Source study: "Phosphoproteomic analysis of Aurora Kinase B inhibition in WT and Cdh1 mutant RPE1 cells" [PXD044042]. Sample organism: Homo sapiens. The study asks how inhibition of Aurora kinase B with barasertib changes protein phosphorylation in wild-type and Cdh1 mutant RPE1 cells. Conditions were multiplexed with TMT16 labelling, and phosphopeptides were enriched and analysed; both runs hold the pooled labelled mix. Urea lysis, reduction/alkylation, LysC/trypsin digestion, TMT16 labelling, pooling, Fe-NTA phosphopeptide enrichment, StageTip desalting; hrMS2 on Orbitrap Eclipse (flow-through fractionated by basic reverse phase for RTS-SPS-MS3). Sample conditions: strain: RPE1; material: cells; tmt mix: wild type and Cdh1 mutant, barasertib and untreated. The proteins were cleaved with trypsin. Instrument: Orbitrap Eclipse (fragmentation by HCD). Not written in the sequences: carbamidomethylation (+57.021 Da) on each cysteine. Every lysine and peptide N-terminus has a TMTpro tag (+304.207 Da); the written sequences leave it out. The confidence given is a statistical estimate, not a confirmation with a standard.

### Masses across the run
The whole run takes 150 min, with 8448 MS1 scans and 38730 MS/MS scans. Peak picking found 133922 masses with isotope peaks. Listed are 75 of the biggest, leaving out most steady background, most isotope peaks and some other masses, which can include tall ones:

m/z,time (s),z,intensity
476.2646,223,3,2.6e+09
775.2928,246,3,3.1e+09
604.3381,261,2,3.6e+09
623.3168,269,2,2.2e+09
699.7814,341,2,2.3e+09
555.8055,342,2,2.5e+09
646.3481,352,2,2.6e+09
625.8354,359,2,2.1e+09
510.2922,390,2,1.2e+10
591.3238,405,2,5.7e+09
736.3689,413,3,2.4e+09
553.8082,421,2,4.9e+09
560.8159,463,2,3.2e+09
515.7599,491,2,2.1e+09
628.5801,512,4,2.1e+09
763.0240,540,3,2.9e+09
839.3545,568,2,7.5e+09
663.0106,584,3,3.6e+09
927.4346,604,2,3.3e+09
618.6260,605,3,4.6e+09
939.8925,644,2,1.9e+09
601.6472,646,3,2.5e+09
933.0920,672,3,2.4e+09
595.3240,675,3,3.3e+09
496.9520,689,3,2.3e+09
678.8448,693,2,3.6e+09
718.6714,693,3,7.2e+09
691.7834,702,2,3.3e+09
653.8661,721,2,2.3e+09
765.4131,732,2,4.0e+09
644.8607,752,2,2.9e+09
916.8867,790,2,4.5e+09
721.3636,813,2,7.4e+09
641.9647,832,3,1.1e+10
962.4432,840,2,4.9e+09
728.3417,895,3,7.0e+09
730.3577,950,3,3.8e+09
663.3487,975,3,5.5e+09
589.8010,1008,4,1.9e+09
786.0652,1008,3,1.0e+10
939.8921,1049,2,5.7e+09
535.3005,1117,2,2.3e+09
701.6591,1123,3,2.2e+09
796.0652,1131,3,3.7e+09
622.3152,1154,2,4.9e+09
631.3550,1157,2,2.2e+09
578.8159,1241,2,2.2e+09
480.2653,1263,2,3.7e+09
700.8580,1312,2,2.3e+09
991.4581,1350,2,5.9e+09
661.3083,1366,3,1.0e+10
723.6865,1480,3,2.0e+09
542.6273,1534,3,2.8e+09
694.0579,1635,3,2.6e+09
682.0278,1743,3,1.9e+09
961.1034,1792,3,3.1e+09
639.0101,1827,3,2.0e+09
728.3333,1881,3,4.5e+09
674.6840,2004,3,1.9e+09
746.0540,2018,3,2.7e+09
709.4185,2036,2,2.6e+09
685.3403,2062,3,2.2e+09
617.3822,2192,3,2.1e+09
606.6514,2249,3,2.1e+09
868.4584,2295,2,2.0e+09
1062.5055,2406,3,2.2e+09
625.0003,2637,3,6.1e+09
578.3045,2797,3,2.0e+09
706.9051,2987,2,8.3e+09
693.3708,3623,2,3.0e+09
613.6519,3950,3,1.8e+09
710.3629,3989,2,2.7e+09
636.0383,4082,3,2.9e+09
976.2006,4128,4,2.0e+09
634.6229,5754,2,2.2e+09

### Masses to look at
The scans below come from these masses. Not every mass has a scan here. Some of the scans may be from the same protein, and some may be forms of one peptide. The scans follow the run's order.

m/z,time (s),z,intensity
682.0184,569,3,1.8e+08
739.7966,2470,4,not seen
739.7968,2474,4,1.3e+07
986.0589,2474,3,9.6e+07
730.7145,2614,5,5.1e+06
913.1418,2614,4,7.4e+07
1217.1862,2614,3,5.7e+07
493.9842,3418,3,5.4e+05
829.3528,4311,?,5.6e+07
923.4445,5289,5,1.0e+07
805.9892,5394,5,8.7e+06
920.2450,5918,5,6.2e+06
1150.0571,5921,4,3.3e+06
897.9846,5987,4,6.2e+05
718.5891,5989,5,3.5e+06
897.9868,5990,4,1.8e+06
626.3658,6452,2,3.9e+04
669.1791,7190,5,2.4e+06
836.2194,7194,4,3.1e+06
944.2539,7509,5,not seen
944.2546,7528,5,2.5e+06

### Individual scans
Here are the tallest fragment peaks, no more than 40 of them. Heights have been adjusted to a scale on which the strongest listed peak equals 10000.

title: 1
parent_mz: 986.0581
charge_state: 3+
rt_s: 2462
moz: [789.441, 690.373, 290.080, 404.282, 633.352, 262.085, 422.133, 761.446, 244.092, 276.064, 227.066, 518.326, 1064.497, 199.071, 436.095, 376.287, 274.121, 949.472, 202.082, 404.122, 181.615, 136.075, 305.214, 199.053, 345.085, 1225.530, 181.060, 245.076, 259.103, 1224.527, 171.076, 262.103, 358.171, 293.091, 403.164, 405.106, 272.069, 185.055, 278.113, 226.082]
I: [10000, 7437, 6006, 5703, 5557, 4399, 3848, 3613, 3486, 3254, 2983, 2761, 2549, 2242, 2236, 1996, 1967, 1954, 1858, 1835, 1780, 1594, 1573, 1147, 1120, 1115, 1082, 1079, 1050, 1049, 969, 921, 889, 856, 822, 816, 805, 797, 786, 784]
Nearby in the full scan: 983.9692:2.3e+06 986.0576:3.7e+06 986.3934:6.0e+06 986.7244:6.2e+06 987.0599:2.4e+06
Candidate sequences: {"VNDGVCDCCDGTDEYNSGVICEN": 0.90}
Protein: Glucosidase 2 subunit beta (PRKCSH, P14314)
Peak annotations: 136.075: Imm-Y; 202.082: internal NS; 244.092: y2-H2O; 245.076: y2-NH3; 259.103: internal NSG; 262.085: internal CE-CO; 262.103: y2; 272.069: internal CE-H2O; 274.121: internal IC; 276.064: internal CD; 278.113: internal YN; 290.080: internal CE; 305.214: tag ion; 358.171: internal NSGV; 376.287: a1; 403.164: internal ICE; 404.122: y3-H2O; 404.282: b1; 405.106: y3-NH3; 422.133: y3; 436.095: internal CDC; 518.326: b2; 633.352: b3; 690.373: b4; 761.446: a5; 789.441: b5; 949.472: b6; 1064.497: b7; 1224.527: b8; 1225.530: b8+i

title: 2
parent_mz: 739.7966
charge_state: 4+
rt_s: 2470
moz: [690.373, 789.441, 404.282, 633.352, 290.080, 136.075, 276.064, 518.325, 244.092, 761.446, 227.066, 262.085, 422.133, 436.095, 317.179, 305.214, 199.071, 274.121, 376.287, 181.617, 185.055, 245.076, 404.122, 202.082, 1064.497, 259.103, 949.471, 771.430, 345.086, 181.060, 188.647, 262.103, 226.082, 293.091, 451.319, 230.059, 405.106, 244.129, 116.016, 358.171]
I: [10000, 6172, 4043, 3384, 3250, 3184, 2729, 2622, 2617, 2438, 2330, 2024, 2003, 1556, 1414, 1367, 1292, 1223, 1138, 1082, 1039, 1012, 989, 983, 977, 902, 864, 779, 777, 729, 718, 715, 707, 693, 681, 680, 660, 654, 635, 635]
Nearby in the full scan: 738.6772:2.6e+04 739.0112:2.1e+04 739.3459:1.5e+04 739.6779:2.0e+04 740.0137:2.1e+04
Same neutral mass as scan 1, at another charge and at about the same time. The peaks in common include that scan's b2, b3, b4, b5, b6, b7, y2 and y3.
Candidate sequences: {"VNDGVCDCCDGTDEYNSGVICEN": 0.90}
Protein: Glucosidase 2 subunit beta (PRKCSH, P14314)
Peak annotations: 136.075: Imm-Y; 202.082: internal NS; 244.092: y2-H2O; 244.129: internal SGV; 245.076: y2-NH3; 259.103: internal NSG; 262.085: internal CE-CO; 262.103: y2; 274.121: internal IC; 276.064: internal CD; 290.080: internal CE; 305.214: tag ion; 358.171: internal NSGV; 376.287: a1; 404.122: y3-H2O; 404.282: b1; 405.106: y3-NH3; 422.133: y3; 436.095: internal CDC; 518.325: b2; 633.352: b3; 690.373: b4; 761.446: a5; 771.430: b5-H2O; 789.441: b5; 949.471: b6; 1064.497: b7

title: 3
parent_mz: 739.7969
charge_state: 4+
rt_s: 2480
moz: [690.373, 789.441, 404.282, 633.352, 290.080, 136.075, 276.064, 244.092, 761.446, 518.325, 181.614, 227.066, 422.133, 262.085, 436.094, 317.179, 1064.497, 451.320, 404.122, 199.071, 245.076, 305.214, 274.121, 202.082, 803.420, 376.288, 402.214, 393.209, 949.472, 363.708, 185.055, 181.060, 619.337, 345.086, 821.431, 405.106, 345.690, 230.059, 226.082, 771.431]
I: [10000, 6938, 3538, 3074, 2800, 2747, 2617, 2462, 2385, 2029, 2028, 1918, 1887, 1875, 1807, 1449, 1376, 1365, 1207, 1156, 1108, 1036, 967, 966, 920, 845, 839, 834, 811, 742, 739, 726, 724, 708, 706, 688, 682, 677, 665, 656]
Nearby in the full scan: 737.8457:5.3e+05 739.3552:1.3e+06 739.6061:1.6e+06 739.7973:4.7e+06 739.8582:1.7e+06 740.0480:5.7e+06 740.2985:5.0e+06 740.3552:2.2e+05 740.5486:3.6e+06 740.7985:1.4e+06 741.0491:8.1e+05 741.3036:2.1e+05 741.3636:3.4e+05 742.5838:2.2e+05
Same precursor as scan 2 and at about the same time. The peaks in common include that scan's b1, b2, b3, b4, b5, b6, b7 and y3.
Candidate sequences: {"VNDGVCDCCDGTDEYNSGVICEN": 0.90}
Protein: Glucosidase 2 subunit beta (PRKCSH, P14314)
Peak annotations: 136.075: Imm-Y; 202.082: internal NS; 244.092: y2-H2O; 245.076: y2-NH3; 262.085: internal CE-CO; 274.121: internal IC; 276.064: internal CD; 290.080: internal CE; 305.214: tag ion; 376.288: a1; 404.122: y3-H2O; 404.282: b1; 405.106: y3-NH3; 422.133: y3; 436.094: internal CDC; 518.325: b2; 633.352: b3; 690.373: b4; 761.446: a5; 771.431: b5-H2O; 789.441: b5; 949.472: b6; 1064.497: b7

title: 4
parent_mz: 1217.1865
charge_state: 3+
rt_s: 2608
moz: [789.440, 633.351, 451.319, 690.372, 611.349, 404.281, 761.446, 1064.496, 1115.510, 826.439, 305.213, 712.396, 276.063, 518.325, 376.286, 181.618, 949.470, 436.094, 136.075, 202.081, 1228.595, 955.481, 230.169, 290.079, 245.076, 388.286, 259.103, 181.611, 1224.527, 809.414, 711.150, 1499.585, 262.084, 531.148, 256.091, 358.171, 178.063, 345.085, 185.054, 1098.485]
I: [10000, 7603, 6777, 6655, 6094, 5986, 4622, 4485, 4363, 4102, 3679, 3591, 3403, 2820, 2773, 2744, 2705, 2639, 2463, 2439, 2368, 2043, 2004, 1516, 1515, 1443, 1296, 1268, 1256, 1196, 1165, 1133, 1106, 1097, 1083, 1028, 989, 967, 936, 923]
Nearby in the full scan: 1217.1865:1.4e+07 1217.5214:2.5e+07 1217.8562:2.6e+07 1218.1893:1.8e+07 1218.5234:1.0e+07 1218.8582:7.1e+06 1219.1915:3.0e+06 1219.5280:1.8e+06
Compared with scan 3, the neutral mass is about 693.38 Da heavier. Shared peaks include that scan's b1, b2, b3, b4, b5, b6 and b7. Moved by the same mass: scan 3's y3 to 1115.510 (y6 here).
Candidate sequences: {"VNDGVCDCCDGTDEYNSGVICENTCK": 0.99}
Protein: Glucosidase 2 subunit beta (PRKCSH, P14314)
Peak annotations: 136.075: Imm-Y; 202.081: internal NS; 245.076: internal DE; 259.103: internal NSG; 262.084: internal TC; 276.063: internal CD; 290.079: internal CE; 305.213: tag ion; 358.171: internal NSGV; 376.286: a1; 404.281: b1; 436.094: internal CDC; 451.319: y1; 518.325: b2; 611.349: y2; 633.351: b3; 690.372: b4; 712.396: y3; 761.446: a5; 789.440: b5; 809.414: y4-NH3; 826.439: y4; 949.470: b6; 955.481: y5; 1064.496: b7; 1098.485: y6-NH3; 1115.510: y6; 1224.527: b8; 1228.595: y7; 1499.585: b10

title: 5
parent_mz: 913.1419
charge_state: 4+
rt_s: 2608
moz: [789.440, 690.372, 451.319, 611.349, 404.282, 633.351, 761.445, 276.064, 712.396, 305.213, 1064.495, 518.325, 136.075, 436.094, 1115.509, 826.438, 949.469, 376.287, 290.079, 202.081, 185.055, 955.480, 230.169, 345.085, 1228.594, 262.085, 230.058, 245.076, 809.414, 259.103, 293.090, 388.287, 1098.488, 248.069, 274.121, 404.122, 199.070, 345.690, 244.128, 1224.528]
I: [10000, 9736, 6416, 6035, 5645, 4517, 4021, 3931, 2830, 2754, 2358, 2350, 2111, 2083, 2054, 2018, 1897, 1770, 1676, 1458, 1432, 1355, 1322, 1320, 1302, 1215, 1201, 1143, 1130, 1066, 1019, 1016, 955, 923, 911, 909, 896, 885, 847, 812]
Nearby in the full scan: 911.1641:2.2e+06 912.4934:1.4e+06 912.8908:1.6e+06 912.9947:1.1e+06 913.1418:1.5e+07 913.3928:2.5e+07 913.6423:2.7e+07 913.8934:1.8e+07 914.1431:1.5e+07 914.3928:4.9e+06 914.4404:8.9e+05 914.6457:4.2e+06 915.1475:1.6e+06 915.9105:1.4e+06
The same neutral mass as scan 4, at another charge and at about the same time. Recurring here: scan 4's b8, y1, y2, y3, y4, y5, y6 and y7.
Candidate sequences: {"VNDGVCDCCDGTDEYNSGVICENTCK": 0.99}
Protein: Glucosidase 2 subunit beta (PRKCSH, P14314)
Peak annotations: 136.075: Imm-Y; 202.081: internal NS; 244.128: internal SGV; 245.076: internal DE; 248.069: internal CD-CO; 259.103: internal NSG; 262.085: internal TC; 274.121: internal IC; 276.064: internal CD; 290.079: internal CE; 305.213: tag ion; 376.287: a1; 404.122: internal CEN; 404.282: b1; 436.094: internal CDC; 451.319: y1; 518.325: b2; 611.349: y2; 633.351: b3; 690.372: b4; 712.396: y3; 761.445: a5; 789.440: b5; 809.414: y4-NH3; 826.438: y4; 949.469: b6; 955.480: y5; 1064.495: b7; 1098.488: y6-NH3; 1115.509: y6; 1224.528: b8; 1228.594: y7

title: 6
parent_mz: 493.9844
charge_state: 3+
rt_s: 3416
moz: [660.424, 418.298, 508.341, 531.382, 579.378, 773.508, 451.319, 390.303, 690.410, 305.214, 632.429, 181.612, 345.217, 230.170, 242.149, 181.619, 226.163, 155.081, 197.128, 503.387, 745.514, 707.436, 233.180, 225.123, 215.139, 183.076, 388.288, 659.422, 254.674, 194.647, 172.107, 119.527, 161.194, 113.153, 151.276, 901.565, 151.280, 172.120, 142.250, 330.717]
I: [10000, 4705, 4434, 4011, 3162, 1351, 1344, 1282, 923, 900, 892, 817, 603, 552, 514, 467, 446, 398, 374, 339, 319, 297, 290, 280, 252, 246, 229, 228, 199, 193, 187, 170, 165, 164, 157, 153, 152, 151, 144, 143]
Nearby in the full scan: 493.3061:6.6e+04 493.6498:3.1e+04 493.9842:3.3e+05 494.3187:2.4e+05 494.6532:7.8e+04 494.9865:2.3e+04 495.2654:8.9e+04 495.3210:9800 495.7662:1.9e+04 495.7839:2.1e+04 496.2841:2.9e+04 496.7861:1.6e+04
Candidate sequences: {"LIELQAGK": 0.99}
Protein: Glucosidase 2 subunit beta (PRKCSH, P14314)
Peak annotations: 226.163: y1^2; 242.149: internal LQ; 254.674: y2^2; 305.214: tag ion; 390.303: a1; 418.298: b1; 451.319: y1; 503.387: a2; 508.341: y2; 531.382: b2; 579.378: y3; 632.429: a3; 660.424: b3; 690.410: y4-NH3; 707.436: y4; 745.514: a4; 773.508: b4; 901.565: b5

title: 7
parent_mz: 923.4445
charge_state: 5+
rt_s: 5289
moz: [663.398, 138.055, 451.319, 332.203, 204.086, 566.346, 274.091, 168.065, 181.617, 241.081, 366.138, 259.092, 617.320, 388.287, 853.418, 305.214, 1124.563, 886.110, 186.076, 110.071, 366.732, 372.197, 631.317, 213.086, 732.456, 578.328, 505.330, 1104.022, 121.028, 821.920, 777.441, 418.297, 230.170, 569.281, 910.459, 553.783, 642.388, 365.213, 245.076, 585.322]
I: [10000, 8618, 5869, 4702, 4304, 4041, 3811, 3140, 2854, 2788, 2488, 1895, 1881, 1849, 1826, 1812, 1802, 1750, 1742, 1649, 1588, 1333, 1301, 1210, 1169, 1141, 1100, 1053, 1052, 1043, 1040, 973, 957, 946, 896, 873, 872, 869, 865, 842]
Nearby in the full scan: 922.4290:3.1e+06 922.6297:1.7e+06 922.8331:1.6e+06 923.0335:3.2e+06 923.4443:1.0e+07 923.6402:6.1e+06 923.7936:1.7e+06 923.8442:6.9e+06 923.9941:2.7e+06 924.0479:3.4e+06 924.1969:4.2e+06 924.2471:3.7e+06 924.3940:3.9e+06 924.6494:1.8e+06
Candidate sequences: {"SIHSFM[+15.9949]THPEFAIEEELPRT[+79.9663]PLLDEEEEENPDK": 0.90}
Protein: Plasma membrane calcium-transporting ATPase 4 (ATP2B4, P23634)
Peak annotations: 110.071: Imm-H; 213.086: internal PD; 241.081: internal EE-H2O; 245.076: internal DE; 259.092: internal EE; 305.214: tag ion; 332.203: y3^2; 365.213: b4^2; 451.319: y1; 505.330: b2; 553.783: b7-H2O^2; 566.346: y2; 569.281: b12^3; 631.317: b8^2; 642.388: b3; 663.398: y3; 777.441: y4; 853.418: b12^2; 1124.563: b7

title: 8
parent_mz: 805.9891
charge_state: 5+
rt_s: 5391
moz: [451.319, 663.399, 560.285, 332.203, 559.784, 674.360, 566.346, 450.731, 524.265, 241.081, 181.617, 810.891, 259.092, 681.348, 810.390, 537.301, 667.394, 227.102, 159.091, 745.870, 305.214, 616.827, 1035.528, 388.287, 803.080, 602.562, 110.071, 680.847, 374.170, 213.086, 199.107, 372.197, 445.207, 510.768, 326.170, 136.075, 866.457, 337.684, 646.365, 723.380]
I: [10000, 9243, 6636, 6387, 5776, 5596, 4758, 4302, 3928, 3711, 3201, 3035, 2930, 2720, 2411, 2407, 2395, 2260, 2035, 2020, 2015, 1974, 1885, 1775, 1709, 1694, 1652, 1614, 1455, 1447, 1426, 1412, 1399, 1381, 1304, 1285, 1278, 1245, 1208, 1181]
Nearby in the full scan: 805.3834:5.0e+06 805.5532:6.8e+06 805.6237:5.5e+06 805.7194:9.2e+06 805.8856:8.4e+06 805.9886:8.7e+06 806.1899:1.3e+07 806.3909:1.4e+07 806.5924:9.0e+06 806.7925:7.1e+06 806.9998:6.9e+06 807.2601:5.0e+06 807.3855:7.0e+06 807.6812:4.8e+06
Relative to scan 7, the neutral mass is about 587.28 Da lighter. Recurring here: scan 7's y1, y2, y3 and y3^2. Moved by the same mass, divided by the ion's charge: scan 7's b8^2 to 337.684 (b3^2 here), b12^2 to 559.784 (b7^2 here).
Candidate sequences: {"MTHPEFAIEEELPRT[+79.9663]PLLDEEEEENPDK": 0.90}
Protein: Plasma membrane calcium-transporting ATPase 4 (ATP2B4, P23634)
Peak annotations: 110.071: Imm-H; 199.107: internal PE-CO; 213.086: internal PD; 227.102: internal PE; 241.081: internal EE-H2O; 259.092: internal EE; 305.214: tag ion; 332.203: y3^2; 337.684: b3^2; 374.170: internal PEF; 445.207: internal PEFA; 450.731: b5^2; 451.319: y1; 524.265: b6^2; 537.301: b2; 559.784: b7^2; 560.285: b7^2+i; 566.346: y2; 646.365: a3; 663.399: y3; 674.360: b3; 680.847: b9^2; 1035.528: y6

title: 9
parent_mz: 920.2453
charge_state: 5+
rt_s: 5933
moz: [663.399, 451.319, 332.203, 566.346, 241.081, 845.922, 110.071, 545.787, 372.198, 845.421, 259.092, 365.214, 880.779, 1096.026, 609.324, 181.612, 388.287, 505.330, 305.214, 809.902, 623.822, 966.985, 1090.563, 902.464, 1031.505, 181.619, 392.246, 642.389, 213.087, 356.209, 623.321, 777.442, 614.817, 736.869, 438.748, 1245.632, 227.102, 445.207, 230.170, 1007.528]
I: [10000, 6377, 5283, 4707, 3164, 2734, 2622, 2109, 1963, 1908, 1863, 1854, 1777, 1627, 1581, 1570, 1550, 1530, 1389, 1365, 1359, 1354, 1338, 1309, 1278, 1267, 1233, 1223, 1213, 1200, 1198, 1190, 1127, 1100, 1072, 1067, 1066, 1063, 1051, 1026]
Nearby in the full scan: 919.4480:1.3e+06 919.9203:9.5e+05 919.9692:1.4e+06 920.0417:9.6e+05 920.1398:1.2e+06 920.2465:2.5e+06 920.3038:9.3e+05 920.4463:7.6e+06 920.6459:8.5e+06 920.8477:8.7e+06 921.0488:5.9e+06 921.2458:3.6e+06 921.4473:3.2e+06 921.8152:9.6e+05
Relative to scan 7, this peptide measures about 16.00 Da lighter. The peaks in common include scan 7's b2, b3, b4^2, y1, y2, y3, y3^2 and y4. Moved by the same mass, divided by the ion's charge: scan 7's b8^2 to 623.321, b12^2 to 845.421.
Candidate sequences: {"SIHSFMTHPEFAIEEELPRT[+79.9663]PLLDEEEEENPDK": 0.90}
Protein: Plasma membrane calcium-transporting ATPase 4 (ATP2B4, P23634)
Peak annotations: 110.071: Imm-H; 213.087: internal PD; 227.102: internal PE; 241.081: internal EE-H2O; 259.092: internal EE; 305.214: tag ion; 332.203: y3^2; 356.209: b4-H2O^2; 365.214: b4^2; 392.246: b1; 438.748: b5^2; 445.207: internal PEFA; 451.319: y1; 505.330: b2; 545.787: b7-H2O^2; 566.346: y2; 623.321: b8^2; 623.822: b8^2+i; 642.389: b3; 663.399: y3; 777.442: y4; 809.902: b11^2; 845.421: b12^2; 845.922: b12^2+i; 1007.528: b6; 1090.563: b7-H2O; 1245.632: b8

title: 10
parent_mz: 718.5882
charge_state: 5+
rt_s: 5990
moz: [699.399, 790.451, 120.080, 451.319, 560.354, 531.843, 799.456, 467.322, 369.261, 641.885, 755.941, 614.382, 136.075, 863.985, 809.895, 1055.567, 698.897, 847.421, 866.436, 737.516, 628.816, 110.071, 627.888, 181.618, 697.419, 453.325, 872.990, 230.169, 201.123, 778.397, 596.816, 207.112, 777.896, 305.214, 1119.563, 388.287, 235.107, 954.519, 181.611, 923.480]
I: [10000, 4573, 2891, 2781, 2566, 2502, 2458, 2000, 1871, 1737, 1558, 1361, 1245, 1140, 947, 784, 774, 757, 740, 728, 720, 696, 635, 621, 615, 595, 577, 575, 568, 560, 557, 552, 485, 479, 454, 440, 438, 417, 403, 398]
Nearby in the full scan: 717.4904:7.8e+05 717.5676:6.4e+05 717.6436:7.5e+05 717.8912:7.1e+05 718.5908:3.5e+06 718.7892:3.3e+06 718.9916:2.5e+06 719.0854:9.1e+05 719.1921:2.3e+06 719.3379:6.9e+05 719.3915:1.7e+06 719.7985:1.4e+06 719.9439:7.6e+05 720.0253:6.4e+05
Candidate sequences: {"KPVEGYDISFLITNFHTEQM[+15.9949]YK": 0.99}
Protein: Actin-related protein 2/3 complex subunit 4 (ARPC4, P59998)
Peak annotations: 110.071: Imm-H; 120.080: Imm-F; 136.075: Imm-Y; 201.123: internal IS; 207.112: internal SF-CO; 235.107: internal SF; 305.214: tag ion; 369.261: b1^2; 451.319: y1; 467.322: b3^2; 531.843: b4^2; 560.354: b5^2; 596.816: y7-CH4SO^2; 614.382: y2; 628.816: y7^2; 641.885: b6^2; 697.419: y3-CH4SO; 699.399: b7^2; 737.516: b1; 755.941: b8^2; 777.896: y10-CH4SO^2; 778.397: y10-CH4SO^2+i; 790.451: b9-H2O^2; 799.456: b9^2; 809.895: y10^2; 863.985: b10-H2O^2; 866.436: y11^2; 872.990: b10^2; 954.519: y5-CH4SO; 1055.567: y6-CH4SO; 1119.563: y6

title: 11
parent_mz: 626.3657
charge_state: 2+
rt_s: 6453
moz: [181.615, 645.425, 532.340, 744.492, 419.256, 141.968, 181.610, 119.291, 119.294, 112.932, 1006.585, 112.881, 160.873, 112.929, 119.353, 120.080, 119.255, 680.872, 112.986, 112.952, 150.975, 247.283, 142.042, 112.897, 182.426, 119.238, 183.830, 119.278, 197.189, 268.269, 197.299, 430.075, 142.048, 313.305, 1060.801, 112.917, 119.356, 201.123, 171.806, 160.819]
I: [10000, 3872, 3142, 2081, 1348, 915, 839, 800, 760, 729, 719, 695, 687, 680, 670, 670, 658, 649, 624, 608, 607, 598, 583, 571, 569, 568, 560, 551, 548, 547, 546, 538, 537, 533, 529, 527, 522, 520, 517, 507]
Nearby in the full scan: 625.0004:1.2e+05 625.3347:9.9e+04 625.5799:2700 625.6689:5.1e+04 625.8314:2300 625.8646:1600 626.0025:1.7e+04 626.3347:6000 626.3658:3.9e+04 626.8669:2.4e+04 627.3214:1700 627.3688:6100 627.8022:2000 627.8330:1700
Candidate sequences: {"NLNRGFAR": 0.25}
Protein: Factor in the germline alpha (FIGLA, Q6QHK4), if the peptide is right
Peak annotations: 120.080: Imm-F; 419.256: b1; 532.340: b2; 1006.585: b6

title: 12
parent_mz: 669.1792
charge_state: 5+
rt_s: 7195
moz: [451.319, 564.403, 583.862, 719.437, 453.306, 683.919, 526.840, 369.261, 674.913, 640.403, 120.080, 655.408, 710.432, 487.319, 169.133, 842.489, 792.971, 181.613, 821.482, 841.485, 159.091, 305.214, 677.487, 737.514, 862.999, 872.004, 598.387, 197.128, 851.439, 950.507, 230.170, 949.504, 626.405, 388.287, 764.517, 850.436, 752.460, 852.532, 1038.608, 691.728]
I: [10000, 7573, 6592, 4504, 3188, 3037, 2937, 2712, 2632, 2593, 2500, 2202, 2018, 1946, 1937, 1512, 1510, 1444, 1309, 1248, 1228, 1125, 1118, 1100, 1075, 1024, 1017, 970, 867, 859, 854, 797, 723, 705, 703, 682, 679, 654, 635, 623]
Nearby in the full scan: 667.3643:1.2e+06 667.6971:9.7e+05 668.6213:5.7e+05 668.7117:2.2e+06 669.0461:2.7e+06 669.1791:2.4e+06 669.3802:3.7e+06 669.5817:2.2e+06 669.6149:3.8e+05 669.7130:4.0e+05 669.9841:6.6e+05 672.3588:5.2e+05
Candidate sequences: {"KPAFNLSAFGTLS[+79.9663]PSLGNSSILK": 0.50, "KPAFNLSAFGTLSPSLGNS[+79.9663]SILK": 0.25, "KPAFNLSAFGTLSPS[+79.9663]LGNSSILK": 0.20}
Protein: Nuclear pore complex protein Nup153 (NUP153, P49790)
Peak annotations, taking the likeliest candidate: 120.080: Imm-F; 305.214: tag ion; 369.261: b1^2; 451.319: y1; 453.306: b3^2; 526.840: b4^2; 564.403: y2; 583.862: b5^2; 640.403: b6^2; 674.913: b7-H2O^2; 677.487: y3; 683.919: b7^2; 710.432: b8-H2O^2; 719.437: b8^2; 737.514: b1; 764.517: y4; 792.971: b9^2; 821.482: b10^2; 862.999: b11-H2O^2; 872.004: b11^2

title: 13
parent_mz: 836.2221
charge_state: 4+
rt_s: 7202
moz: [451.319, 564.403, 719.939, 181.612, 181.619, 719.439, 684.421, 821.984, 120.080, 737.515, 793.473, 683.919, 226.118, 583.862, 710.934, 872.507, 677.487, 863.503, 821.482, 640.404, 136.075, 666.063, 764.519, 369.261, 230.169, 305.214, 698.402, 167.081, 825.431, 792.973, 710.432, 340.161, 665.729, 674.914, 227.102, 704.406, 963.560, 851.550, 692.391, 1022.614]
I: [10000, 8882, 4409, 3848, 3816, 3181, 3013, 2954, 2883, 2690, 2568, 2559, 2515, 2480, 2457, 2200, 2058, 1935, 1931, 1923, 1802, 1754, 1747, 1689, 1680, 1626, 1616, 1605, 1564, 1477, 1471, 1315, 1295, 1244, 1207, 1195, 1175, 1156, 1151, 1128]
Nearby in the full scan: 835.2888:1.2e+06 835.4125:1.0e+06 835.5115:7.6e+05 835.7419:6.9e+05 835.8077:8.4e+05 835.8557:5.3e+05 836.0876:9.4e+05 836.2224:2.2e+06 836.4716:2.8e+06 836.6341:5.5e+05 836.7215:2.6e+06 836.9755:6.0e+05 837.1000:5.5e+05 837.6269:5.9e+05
Candidate sequences: {"KPAFNLSAFGTLS[+79.9663]PSLGNSSILK": 0.75, "KPAFNLSAFGTLSPS[+79.9663]LGNSSILK": 0.20}
Protein: Nuclear pore complex protein Nup153 (NUP153, P49790)
Peak annotations, taking the likeliest candidate: 120.080: Imm-F; 305.214: tag ion; 369.261: b1^2; 451.319: y1; 564.403: y2; 583.862: b5^2; 640.404: b6^2; 674.914: b7-H2O^2; 677.487: y3; 683.919: b7^2; 684.421: b7^2+i; 710.432: b8-H2O^2; 710.934: b8-H2O^2+i; 719.439: b8^2; 719.939: b8^2+i; 737.515: b1; 764.519: y4; 792.973: b9^2; 793.473: b9^2+i; 821.482: b10^2; 821.984: b10^2+i; 851.550: y5; 1022.614: y7

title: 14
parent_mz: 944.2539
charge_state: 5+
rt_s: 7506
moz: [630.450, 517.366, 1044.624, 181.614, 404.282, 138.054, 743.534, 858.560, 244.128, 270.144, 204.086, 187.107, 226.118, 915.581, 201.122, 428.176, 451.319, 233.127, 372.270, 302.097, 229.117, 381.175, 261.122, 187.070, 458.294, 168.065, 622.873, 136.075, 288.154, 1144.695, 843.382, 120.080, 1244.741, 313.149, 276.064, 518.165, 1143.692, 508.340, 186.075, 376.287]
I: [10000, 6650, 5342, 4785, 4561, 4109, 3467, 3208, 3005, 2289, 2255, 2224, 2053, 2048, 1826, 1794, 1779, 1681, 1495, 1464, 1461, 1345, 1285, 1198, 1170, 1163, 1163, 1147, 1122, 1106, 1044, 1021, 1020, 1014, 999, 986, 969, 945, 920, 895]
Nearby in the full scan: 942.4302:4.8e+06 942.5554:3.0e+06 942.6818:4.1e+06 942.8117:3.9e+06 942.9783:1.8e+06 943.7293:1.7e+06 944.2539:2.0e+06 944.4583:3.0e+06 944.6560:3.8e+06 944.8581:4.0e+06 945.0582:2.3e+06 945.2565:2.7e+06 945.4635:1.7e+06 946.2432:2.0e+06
Candidate sequences: {"VLLLDGEVTPYANTNNNAVDCNQVQLPQSDSSLQSLETS[+79.9663]V": 0.65, "VLLLDGEVTPYANTNNNAVDCNQVQLPQSDSSLQSLET[+79.9663]SV": 0.05, "VLLLDGEVTPYANTNNNAVDCNQVQLPQSDSSLQS[+79.9663]LETSV": 0.05}
Protein: Plasma membrane calcium-transporting ATPase 4 (ATP2B4, P23634), if the peptide is right
Peak annotations, taking the likeliest candidate: 136.075: Imm-Y; 187.070: internal GE; 187.107: y2-H3PO4; 201.122: internal VT; 226.118: internal PQ; 229.117: internal LD; 233.127: internal PY-CO; 261.122: internal PY; 276.064: internal DC; 288.154: y3-H3PO4; 302.097: internal DGE; 313.149: internal PQS; 376.287: a1; 404.282: b1; 428.176: internal PQSD; 517.366: b2; 518.165: internal DCNQ; 630.450: b3; 743.534: b4; 858.560: b5; 915.581: b6; 1044.624: b7; 1143.692: b8; 1144.695: b8+i; 1244.741: b9

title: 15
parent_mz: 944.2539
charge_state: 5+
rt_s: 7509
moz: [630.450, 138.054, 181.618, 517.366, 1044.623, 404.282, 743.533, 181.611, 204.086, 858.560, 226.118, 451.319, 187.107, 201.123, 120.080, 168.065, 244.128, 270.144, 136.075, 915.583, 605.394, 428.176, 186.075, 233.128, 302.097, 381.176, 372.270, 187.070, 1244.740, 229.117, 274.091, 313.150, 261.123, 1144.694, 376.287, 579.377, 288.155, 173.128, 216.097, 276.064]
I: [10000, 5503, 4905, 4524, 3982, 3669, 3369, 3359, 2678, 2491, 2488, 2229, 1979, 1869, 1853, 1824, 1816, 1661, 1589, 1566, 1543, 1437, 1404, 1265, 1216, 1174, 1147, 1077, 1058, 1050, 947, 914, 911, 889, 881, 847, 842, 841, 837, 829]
Candidate sequences: {"VLLLDGEVTPYANTNNNAVDCNQVQLPQSDSSLQSLETS[+79.9663]V": 0.65, "VLLLDGEVTPYANTNNNAVDCNQVQLPQSDSSLQSLET[+79.9663]SV": 0.05, "VLLLDGEVTPYANTNNNAVDCNQVQLPQSDSSLQS[+79.9663]LETSV": 0.05}
Protein: Plasma membrane calcium-transporting ATPase 4 (ATP2B4, P23634), if the peptide is right
Peak annotations, taking the likeliest candidate: 136.075: Imm-Y; 173.128: internal VT-CO; 187.070: internal GE; 187.107: y2-H3PO4; 201.123: internal VT; 216.097: internal NT; 226.118: internal PQ; 229.117: internal LD; 233.128: internal PY-CO; 261.123: internal PY; 276.064: internal DC; 288.155: y3-H3PO4; 302.097: internal DGE; 313.150: internal PQS; 376.287: a1; 404.282: b1; 428.176: internal PQSD; 517.366: b2; 630.450: b3; 743.533: b4; 858.560: b5; 915.583: b6; 1044.623: b7; 1244.740: b9

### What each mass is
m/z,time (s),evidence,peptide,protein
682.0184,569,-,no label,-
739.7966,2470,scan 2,VNDGVCDCCDGTDEYNSGVICEN,PRKCSH
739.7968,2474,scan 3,VNDGVCDCCDGTDEYNSGVICEN,PRKCSH
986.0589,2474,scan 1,VNDGVCDCCDGTDEYNSGVICEN,PRKCSH
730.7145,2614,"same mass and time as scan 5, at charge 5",VNDGVCDCCDGTDEYNSGVICENTCK,PRKCSH
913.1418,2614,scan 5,VNDGVCDCCDGTDEYNSGVICENTCK,PRKCSH
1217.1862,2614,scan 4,VNDGVCDCCDGTDEYNSGVICENTCK,PRKCSH
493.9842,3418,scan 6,LIELQAGK,PRKCSH
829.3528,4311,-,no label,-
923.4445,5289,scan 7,SIHSFM[+15.9949]THPEFAIEEELPRT[+79.9663]PLLDEEEEENPDK,ATP2B4
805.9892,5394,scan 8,MTHPEFAIEEELPRT[+79.9663]PLLDEEEEENPDK,ATP2B4
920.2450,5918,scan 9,SIHSFMTHPEFAIEEELPRT[+79.9663]PLLDEEEEENPDK,ATP2B4
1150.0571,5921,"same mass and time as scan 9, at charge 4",SIHSFMTHPEFAIEEELPRT[+79.9663]PLLDEEEEENPDK,ATP2B4
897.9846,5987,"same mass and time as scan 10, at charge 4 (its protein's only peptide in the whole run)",KPVEGYDISFLITNFHTEQM[+15.9949]YK,ARPC4 (rests on one peptide)
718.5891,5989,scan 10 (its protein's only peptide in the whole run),KPVEGYDISFLITNFHTEQM[+15.9949]YK,ARPC4 (rests on one peptide)
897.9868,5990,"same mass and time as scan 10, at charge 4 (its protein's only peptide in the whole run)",KPVEGYDISFLITNFHTEQM[+15.9949]YK,ARPC4 (rests on one peptide)
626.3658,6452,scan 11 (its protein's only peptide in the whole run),NLNRGFAR (only a guess),"FIGLA, if the peptide is right (rests on one peptide)"
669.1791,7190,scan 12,KPAFNLSAFGTLS[+79.9663]PSLGNSSILK (site uncertain),NUP153
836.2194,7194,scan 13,KPAFNLSAFGTLS[+79.9663]PSLGNSSILK (site uncertain),NUP153
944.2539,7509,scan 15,VLLLDGEVTPYANTNNNAVDCNQVQLPQSDSSLQSLETS[+79.9663]V (uncertain),"ATP2B4, if the peptide is right"
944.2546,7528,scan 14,VLLLDGEVTPYANTNNNAVDCNQVQLPQSDSSLQSLETS[+79.9663]V (uncertain),"ATP2B4, if the peptide is right"

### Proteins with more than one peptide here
- Scans 1, 2, 3, 4, 5 and 6: 3 peptides of Glucosidase 2 subunit beta (PRKCSH, P14314). These scans cover residues 92-117 and 159-166 of its 528 residues.
- Scans 7, 8 and 9: 2 peptides of Plasma membrane calcium-transporting ATPase 4 (ATP2B4, P23634). These scans cover residues 1162-1194 of its 1241 residues. Scans 14 and 15 may belong here too.